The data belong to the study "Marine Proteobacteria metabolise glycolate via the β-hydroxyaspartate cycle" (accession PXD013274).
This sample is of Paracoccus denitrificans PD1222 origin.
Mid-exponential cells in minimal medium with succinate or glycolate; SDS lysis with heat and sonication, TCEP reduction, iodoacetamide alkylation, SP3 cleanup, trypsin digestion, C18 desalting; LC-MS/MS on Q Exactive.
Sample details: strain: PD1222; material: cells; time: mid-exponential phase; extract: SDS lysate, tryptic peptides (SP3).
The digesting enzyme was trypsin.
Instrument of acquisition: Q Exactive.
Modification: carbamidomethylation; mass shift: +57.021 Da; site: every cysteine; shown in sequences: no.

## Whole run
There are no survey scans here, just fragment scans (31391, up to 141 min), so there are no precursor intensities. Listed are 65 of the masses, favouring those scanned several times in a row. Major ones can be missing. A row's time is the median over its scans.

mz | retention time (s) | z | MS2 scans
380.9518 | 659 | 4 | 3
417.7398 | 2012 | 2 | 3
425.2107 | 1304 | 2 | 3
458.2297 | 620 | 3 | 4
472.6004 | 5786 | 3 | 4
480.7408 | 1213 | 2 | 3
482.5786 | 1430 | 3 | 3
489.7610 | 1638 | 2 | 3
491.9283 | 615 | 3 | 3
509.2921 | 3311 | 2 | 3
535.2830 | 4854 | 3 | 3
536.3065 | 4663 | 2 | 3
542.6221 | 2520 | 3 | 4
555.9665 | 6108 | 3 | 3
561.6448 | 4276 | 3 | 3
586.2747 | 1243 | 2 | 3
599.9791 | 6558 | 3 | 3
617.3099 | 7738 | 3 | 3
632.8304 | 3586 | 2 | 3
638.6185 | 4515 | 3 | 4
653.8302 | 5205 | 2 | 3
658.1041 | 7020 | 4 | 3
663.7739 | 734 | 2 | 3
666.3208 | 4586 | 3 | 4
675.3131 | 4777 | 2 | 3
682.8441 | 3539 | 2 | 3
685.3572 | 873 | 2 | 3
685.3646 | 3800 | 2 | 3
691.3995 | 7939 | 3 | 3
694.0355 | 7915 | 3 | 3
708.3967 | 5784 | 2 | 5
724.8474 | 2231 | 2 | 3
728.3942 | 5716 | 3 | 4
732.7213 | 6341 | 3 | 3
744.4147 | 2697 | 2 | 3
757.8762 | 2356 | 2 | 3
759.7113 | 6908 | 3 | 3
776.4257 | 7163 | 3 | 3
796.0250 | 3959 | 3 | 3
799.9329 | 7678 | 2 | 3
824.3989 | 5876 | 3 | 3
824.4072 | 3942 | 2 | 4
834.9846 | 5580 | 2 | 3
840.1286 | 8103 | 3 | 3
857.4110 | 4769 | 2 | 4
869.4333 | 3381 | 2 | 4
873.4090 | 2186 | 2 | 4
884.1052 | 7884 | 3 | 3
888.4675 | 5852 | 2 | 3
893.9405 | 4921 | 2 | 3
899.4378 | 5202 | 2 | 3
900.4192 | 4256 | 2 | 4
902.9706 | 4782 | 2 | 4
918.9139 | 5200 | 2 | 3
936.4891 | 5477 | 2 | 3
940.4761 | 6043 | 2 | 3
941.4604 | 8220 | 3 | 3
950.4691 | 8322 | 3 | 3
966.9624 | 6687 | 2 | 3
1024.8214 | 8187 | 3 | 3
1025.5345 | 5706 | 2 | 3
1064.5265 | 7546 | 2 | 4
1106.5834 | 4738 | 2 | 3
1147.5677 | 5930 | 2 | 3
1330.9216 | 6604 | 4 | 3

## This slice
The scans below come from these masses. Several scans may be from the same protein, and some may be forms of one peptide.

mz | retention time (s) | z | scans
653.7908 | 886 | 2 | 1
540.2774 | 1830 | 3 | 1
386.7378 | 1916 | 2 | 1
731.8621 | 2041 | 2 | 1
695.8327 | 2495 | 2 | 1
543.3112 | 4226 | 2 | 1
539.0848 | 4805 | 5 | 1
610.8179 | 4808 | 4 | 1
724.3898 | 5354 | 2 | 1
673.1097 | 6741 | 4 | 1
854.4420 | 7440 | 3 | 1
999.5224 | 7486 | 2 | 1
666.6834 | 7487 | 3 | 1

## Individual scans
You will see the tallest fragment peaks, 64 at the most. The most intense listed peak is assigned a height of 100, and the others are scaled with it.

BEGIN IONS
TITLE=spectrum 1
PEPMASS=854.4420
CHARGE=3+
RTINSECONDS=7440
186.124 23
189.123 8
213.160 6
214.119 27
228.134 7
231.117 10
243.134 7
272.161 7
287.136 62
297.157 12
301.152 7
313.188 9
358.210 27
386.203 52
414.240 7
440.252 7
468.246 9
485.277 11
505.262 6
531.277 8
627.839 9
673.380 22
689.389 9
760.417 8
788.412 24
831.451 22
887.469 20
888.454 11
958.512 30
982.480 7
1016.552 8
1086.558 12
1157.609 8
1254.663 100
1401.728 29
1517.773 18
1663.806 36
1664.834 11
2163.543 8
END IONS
Best candidate: TANVVLNSVFDFPAQAVDTHIFR
Confidence in the match: 99%
Other contenders: nothing close
Source protein: Endonuclease III (nth, A1B613)
Assignments: y5 (673.380); y6 (788.412); y7 (887.469); y8 (958.512); y9 (1086.558); y10 (1157.609); y11 (1254.663); y11++ (627.839); y12 (1401.728); y14 (1663.806); y17++ (982.480); b3 (287.136); b4 (386.203); b5 (485.277); b5-NH3 (468.246); a4 (358.210); internal-NV-CO (186.124); internal-VL (213.160); internal-NV (214.119); internal-LN (228.134); internal-PAQ (297.157); internal-NSV (301.152); internal-NVV (313.188)

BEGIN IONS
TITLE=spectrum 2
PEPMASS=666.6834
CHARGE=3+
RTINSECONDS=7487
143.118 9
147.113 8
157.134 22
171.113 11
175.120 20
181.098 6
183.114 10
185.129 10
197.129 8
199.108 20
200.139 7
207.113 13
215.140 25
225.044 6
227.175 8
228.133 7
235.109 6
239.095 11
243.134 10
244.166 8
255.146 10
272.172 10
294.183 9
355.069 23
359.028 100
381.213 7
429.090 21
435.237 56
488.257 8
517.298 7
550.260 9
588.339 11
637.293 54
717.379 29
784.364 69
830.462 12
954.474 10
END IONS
Best candidate: AGVPTISFLGTGIFSDYPR
Confidence in the match: 90%
Other contenders: nothing close
Source protein: SMF family protein (Pden_3129, A1B6R6)
Assignments: y1 (175.120); y2 (272.172); y3 (435.237); y4 (550.260); y5 (637.293); y6 (784.364); y8 (954.474); b3 (228.133); y2-NH3 (255.146); a3 (200.139)

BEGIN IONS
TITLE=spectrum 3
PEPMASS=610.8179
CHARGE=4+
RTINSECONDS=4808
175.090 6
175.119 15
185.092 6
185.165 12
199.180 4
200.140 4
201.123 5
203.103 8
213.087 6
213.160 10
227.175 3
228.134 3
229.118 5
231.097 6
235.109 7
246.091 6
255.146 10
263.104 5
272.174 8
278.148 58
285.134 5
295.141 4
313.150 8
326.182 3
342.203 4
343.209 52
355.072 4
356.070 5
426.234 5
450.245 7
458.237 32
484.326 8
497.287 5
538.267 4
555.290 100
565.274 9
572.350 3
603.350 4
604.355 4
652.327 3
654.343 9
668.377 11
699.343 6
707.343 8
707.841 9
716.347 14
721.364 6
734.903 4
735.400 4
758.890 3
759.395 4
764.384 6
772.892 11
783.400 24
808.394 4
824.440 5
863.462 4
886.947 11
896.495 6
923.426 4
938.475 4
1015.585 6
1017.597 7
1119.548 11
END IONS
Best candidate: VIFHSDKEYPSQLLDLPDAPR
Confidence in the match: 99%
Other contenders: nothing close
Source protein: SMF family protein (Pden_3129, A1B6R6)
Assignments: y1 (175.119); y2 (272.174); y3 (343.209); y4 (458.237); y5 (555.290); y5++ (278.148); y6 (668.377); y7 (783.400); b2 (213.160); b4 (497.287); b6 (699.343); b9 (1119.548); b11++ (652.327); b12++ (716.347); b13++ (772.892); b15++ (886.947); y2-NH3 (255.146); y3-NH3 (326.182); y5-NH3 (538.267); b8-H2O (938.475); b12-H2O++ (707.343); b12-NH3++ (707.841); b13-NH3++ (764.384); a2 (185.165); internal-PS (185.092); internal-LL-CO (199.180); internal-LD-CO (201.123); internal-PD (213.087); internal-LL (227.175); internal-LD (229.118); internal-FH (285.134); internal-PSQ-H2O (295.141); internal-PSQ (313.150); internal-LLD (342.203); internal-PSQL (426.234); internal-PSQLLD (654.343)

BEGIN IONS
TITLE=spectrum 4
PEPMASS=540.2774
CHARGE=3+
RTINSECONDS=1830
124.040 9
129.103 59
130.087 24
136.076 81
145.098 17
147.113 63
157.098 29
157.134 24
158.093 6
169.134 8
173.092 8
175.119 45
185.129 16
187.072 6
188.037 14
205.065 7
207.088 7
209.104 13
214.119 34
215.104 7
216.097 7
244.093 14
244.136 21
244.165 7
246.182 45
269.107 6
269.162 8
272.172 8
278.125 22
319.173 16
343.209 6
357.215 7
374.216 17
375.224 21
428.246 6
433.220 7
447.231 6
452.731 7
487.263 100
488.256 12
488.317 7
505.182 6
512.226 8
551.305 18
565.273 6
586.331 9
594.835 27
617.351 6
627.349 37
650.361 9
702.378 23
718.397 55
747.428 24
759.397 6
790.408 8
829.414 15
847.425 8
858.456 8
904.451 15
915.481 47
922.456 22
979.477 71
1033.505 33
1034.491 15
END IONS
Best candidate: RLVEEYGGEVPQSR
Confidence in the match: 99%
Other contenders: nothing close
Source protein: Endonuclease III (nth, A1B613)
Assignments: y1 (175.119); y4 (487.263); y4++ (244.136); y5 (586.331); y8 (829.414); b5 (627.349); b6 (790.408); b7 (847.425); b8 (904.451); b8++ (452.731); b9 (1033.505); y1-NH3 (158.093); internal-GGE (244.093); imm. Y (136.076)
Probable second peptide in the scan: VGGM(ox)TEIEVK [z=2] - y1 (147.113); b2 (157.098); b3 (214.119); y2 (246.182); y3 (375.224); y5 (617.351); y6 (718.397); y8 (922.456); y9 (979.477)

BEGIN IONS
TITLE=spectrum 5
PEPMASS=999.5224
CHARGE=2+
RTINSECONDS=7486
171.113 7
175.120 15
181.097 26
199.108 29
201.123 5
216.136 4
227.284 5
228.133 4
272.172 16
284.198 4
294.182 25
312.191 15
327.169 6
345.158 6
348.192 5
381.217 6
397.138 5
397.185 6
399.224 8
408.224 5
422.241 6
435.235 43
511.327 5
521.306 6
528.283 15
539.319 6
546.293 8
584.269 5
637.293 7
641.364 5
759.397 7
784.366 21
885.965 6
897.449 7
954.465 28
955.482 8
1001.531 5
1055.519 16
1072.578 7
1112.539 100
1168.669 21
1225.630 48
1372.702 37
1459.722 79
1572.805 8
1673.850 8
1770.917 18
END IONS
Same neutral mass as scan 2, at another charge and at about the same time. Shared peaks include that scan's b3, y1, y2, y3, y5, y6 and y8.
Best candidate: AGVPTISFLGTGIFSDYPR
Confidence in the match: 99%
Other contenders: nothing close
Source protein: SMF family protein (Pden_3129, A1B6R6)
Assignments: y1 (175.120); y2 (272.172); y3 (435.235); y5 (637.293); y6 (784.366); y7 (897.449); y8 (954.465); y9 (1055.519); y10 (1112.539); y11 (1225.630); y12 (1372.702); y13 (1459.722); y14 (1572.805); y15 (1673.850); y16 (1770.917); y16++ (885.965); b3 (228.133); b6 (539.319); y18-NH3++ (955.482); b5-H2O (408.224); b6-H2O (521.306); a6 (511.327); internal-LG (171.113); internal-PT-H2O (181.097); internal-PT (199.108); internal-IS (201.123); internal-PTI-H2O (294.182); internal-PTI (312.191); internal-ISF (348.192); internal-PTIS (399.224); internal-PTISF (546.293)

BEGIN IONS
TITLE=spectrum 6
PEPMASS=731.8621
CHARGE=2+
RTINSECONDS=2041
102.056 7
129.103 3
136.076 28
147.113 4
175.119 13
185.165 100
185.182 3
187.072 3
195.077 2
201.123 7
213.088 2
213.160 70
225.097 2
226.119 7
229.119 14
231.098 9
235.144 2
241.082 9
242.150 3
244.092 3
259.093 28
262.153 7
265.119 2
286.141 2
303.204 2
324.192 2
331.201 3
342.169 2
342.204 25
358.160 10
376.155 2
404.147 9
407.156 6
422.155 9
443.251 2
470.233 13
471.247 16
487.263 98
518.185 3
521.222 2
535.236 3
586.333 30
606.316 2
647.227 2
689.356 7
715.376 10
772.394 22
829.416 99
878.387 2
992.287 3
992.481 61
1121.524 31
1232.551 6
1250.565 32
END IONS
Compared with scan 4, the neutral mass is about 156.10 Da lighter. The peaks in common include that scan's y1, y4, y5 and y8. Moved by the same mass: that scan's b5 to 471.247 (b4 here).
Best candidate: LVEEYGGEVPQSR
Confidence in the match: 99%
Other contenders: nothing close
Source protein: Endonuclease III (nth, A1B613)
Assignments: y1 (175.119); y2 (262.153); y4 (487.263); y5 (586.333); y6 (715.376); y7 (772.394); y8 (829.416); y9 (992.481); y10 (1121.524); y11 (1250.565); b2 (213.160); b3 (342.204); b4 (471.247); y4-NH3 (470.233); y11-H2O (1232.551); b3-H2O (324.192); a2 (185.165); a4 (443.251); internal-GE (187.072); internal-VE-CO (201.123); internal-PQ (226.119); internal-VE (229.119); internal-EE-CO (231.098); internal-EE-H2O (241.082); internal-GGE (244.092); internal-EE (259.093); internal-GEV (286.141); internal-VEE (358.160); internal-EEY-H2O (404.147); internal-EYGG (407.156); internal-EEY (422.155); internal-VEEY (521.222); imm. E (102.056); imm. Y (136.076)

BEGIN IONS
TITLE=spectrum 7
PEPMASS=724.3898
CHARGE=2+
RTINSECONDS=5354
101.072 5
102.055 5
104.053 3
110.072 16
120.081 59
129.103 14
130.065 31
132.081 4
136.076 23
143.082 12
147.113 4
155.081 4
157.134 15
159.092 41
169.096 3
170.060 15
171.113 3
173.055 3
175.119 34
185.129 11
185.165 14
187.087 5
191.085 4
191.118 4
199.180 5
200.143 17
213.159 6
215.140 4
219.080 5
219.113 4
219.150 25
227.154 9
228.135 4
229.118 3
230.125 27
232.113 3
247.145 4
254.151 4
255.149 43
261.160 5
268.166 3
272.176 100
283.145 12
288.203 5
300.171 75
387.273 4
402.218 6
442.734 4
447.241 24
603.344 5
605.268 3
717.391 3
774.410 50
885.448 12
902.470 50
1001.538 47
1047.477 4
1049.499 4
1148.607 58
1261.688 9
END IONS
Best candidate: WLFVQGNSEVLR
Confidence in the match: 99%
Other contenders: nothing close
Source protein: SMF family protein (Pden_3129, A1B6R6)
Assignments: y1 (175.119); y2 (288.203); y3 (387.273); y5 (603.344); y6 (717.391); y7 (774.410); y8 (902.470); y9 (1001.538); y10 (1148.607); y11 (1261.688); b2 (300.171); b3 (447.241); y8-NH3 (885.448); y8-H2O++ (442.734); a2 (272.176); internal-VL-CO (185.165); internal-VL (213.159); internal-FV-CO (219.150); internal-VQ (228.135); internal-EV (229.118); internal-FV (247.145); internal-LF (261.160); imm. Q (101.072); imm. E (102.055); imm. F (120.081); imm. W (159.092)

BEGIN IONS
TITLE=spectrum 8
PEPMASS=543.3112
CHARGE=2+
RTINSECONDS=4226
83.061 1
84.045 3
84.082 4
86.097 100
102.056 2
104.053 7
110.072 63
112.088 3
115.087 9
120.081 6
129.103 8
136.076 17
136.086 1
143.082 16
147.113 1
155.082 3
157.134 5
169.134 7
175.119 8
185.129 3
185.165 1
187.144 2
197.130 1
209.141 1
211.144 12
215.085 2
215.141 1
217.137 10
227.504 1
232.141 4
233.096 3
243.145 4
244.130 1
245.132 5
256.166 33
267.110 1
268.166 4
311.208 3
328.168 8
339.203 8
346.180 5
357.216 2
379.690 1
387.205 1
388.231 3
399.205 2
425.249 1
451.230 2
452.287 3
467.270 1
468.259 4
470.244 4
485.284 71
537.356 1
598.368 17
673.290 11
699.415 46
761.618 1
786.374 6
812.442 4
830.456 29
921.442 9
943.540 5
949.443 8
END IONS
Best candidate: AALMTLPGVGR
Confidence in the match: 99%
Other contenders: nothing close
Source protein: Endonuclease III (nth, A1B613)
Assignments: y1 (175.119); y2 (232.141); y4 (388.231); y5 (485.284); y5++ (243.145); y6 (598.368); y7 (699.415); y8 (830.456); y9 (943.540); b2 (143.082); b3 (256.166); b4 (387.205); y5-NH3 (468.259); y8-H2O (812.442); b5-H2O (470.244); a2 (115.087); internal-PG (155.082); internal-AL-CO (157.134); internal-AL (185.129); internal-TL-CO (187.144); internal-TL-H2O (197.130); internal-LP (211.144); internal-MT-H2O (215.085); internal-TL (215.141); internal-LM-CO (217.137); internal-MT (233.096); internal-LM (245.132); internal-LPG (268.166); internal-LMT-H2O (328.168); internal-LMT (346.180); imm. L/I (86.097); imm. M (104.053); imm. R-NH3 (112.088)

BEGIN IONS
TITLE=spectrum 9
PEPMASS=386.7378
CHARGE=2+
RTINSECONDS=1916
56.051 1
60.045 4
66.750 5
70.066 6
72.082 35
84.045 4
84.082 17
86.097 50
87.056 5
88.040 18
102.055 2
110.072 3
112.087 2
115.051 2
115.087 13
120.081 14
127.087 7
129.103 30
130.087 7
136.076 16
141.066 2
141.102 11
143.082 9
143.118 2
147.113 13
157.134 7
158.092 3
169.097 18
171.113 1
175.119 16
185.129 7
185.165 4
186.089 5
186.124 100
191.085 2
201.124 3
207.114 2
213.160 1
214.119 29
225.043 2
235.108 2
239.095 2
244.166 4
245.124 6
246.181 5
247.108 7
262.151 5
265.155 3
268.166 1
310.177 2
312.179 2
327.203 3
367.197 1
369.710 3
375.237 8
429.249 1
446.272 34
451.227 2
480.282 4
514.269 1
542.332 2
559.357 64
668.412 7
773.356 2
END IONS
Best candidate: NVIALSR
Confidence in the match: 99%
Other contenders: nothing close
Source protein: Endonuclease III (nth, A1B613)
Assignments: y1 (175.119); y2 (262.151); y3 (375.237); y4 (446.272); y5 (559.357); b2 (214.119); b3 (327.203); y1-NH3 (158.092); y2-NH3 (245.124); y4-NH3 (429.249); y5-NH3 (542.332); b3-NH3 (310.177); a1 (87.056); a2 (186.124); internal-IA-CO (157.134); internal-IA (185.129); internal-VI-CO (185.165); internal-LS (201.124); internal-VI (213.160); imm. S (60.045); imm. V (72.082); imm. L/I (86.097); imm. R-NH3 (112.087)

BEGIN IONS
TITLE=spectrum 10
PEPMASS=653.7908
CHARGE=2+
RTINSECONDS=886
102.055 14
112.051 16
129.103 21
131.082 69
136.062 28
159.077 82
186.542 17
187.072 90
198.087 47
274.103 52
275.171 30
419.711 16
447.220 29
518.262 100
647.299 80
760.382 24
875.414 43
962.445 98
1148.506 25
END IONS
Best candidate: ASGESDLEAGDGAK
Confidence in the match: 99%
Other contenders: nothing close
Source protein: Acriflavin resistance protein (Pden_3889, A1B8W1)
Assignments: y3 (275.171); y5 (447.220); y6 (518.262); y7 (647.299); y8 (760.382); y9 (875.414); y10 (962.445); y12 (1148.506); b2 (159.077); y1-H2O (129.103); b3-H2O (198.087); a2 (131.082); internal-GE (187.072); internal-SGE (274.103); imm. E (102.055)

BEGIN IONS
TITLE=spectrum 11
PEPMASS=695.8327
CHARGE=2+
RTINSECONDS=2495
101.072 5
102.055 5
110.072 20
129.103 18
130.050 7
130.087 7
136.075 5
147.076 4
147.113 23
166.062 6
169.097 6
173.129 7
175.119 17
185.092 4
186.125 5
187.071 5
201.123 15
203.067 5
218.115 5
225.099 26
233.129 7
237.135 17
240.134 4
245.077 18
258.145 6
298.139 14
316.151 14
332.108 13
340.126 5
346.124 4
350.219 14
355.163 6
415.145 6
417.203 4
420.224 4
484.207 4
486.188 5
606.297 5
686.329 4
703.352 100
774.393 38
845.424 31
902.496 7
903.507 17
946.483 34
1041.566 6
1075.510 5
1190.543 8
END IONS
Best candidate: LSDETAAPWGSTR
Confidence in the match: 99%
Other contenders: nothing close
Source protein: SMF family protein (Pden_3129, A1B6R6)
Assignments: y1 (175.119); y4 (420.224); y5 (606.297); y6 (703.352); y7 (774.393); y8 (845.424); y9 (946.483); y10 (1075.510); y11 (1190.543); b2 (201.123); b3 (316.151); y6-NH3 (686.329); b3-H2O (298.139); a2 (173.129); internal-AP (169.097); internal-SD (203.067); internal-AAP (240.134); internal-DE (245.077); internal-SDE (332.108); internal-DET (346.124); imm. E (102.055)

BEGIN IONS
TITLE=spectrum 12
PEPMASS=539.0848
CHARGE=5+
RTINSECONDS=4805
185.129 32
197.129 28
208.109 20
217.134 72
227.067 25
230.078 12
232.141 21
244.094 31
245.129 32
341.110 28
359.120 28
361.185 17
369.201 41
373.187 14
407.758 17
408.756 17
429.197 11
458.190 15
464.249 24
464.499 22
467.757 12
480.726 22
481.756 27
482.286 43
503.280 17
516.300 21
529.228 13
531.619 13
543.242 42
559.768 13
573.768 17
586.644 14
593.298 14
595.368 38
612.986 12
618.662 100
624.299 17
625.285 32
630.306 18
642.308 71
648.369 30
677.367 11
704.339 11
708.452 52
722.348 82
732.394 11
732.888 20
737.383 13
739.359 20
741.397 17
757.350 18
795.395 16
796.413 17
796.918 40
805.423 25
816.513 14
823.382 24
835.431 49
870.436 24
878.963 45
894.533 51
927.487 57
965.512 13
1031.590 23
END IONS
Best candidate: AIEDNVPVPFQQNAHHWLILHGR
Confidence in the match: 99%
Other contenders: nothing close
Source protein: Endonuclease III (nth, A1B613)
Assignments: y2 (232.141); y3 (369.201); y4 (482.286); y5 (595.368); y6 (708.452); y7 (894.533); y8 (1031.590); y8++ (516.300); y11++ (677.367); y12++ (741.397); y13++ (805.423); y14++ (878.963); y15++ (927.487); y15+++ (618.662); b2 (185.129); b4 (429.197); b5 (543.242); b6 (642.308); b7 (739.359); b19+++ (737.383); y12-NH3++ (732.888); y13-NH3++ (796.918); b6-H2O (624.299); b6-NH3 (625.285); internal-VP (197.129); internal-PF-CO (217.134); internal-DN (230.078); internal-PF (245.129); internal-EDN-H2O (341.110); internal-EDN (359.120); internal-PFQ (373.187); internal-EDNV (458.190)

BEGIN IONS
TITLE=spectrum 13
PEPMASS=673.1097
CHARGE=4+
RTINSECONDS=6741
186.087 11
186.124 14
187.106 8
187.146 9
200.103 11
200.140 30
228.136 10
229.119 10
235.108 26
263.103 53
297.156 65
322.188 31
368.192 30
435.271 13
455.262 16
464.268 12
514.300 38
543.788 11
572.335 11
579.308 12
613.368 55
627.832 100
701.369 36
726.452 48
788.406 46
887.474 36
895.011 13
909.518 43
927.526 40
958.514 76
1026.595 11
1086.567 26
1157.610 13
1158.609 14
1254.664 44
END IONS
Relative to scan 1, this peptide measures about 128.11 Da heavier. Recurring here: scan 1's y6, y7, y8, y9, y10, y11 and y11++. Shifted by that mass: that scan's b4 to 514.300 (b5 here), b5 to 613.368 (b6 here).
Best candidate: KTANVVLNSVFDFPAQAVDTHIFR
Confidence in the match: 99%
Other contenders: nothing close
Source protein: Endonuclease III (nth, A1B613)
Assignments: y2 (322.188); y3 (435.271); y4 (572.335); y6 (788.406); y7 (887.474); y8 (958.514); y9 (1086.567); y9++ (543.788); y10 (1157.610); y10++ (579.308); y11 (1254.664); y11++ (627.832); y12++ (701.369); b5 (514.300); b6 (613.368); b7 (726.452); b9 (927.526); b9++ (464.268); b10 (1026.595); b9-H2O (909.518); b9-H2O++ (455.262); internal-AN (186.087); internal-SV (187.106); internal-AQ (200.103); internal-LN-CO (200.140); internal-LN (228.136); internal-FD-CO (235.108); internal-FD (263.103); internal-PAQ (297.156); internal-PAQA (368.192); y10 isotope (1158.609)

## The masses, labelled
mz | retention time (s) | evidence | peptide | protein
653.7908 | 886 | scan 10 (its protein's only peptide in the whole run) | ASGESDLEAGDGAK | Acriflavin resistance protein (A1B8W1) (rests on one peptide)
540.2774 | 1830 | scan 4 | RLVEEYGGEVPQSR | nth
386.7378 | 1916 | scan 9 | NVIALSR | nth
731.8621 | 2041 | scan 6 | LVEEYGGEVPQSR | nth
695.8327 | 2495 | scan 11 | LSDETAAPWGSTR | SMF family protein (A1B6R6)
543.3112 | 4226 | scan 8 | AALMTLPGVGR | nth
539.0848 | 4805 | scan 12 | AIEDNVPVPFQQNAHHWLILHGR | nth
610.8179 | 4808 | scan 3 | VIFHSDKEYPSQLLDLPDAPR | SMF family protein (A1B6R6)
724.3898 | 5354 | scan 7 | WLFVQGNSEVLR | SMF family protein (A1B6R6)
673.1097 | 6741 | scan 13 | KTANVVLNSVFDFPAQAVDTHIFR | nth
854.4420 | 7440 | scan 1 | TANVVLNSVFDFPAQAVDTHIFR | nth
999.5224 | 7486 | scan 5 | AGVPTISFLGTGIFSDYPR | SMF family protein (A1B6R6)
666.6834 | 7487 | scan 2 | AGVPTISFLGTGIFSDYPR | SMF family protein (A1B6R6)

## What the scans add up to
- Scans 1, 4, 6, 8, 9, 12 and 13: 7 peptides of Endonuclease III (nth, A1B613). These scans cover residues 100-155 and 174-196 of its 222 residues.
- Scans 2, 3, 5, 7 and 11: 4 peptides of SMF family protein (Pden_3129, A1B6R6). These scans cover residues 69-81, 102-134 and 187-205 of its 331 residues.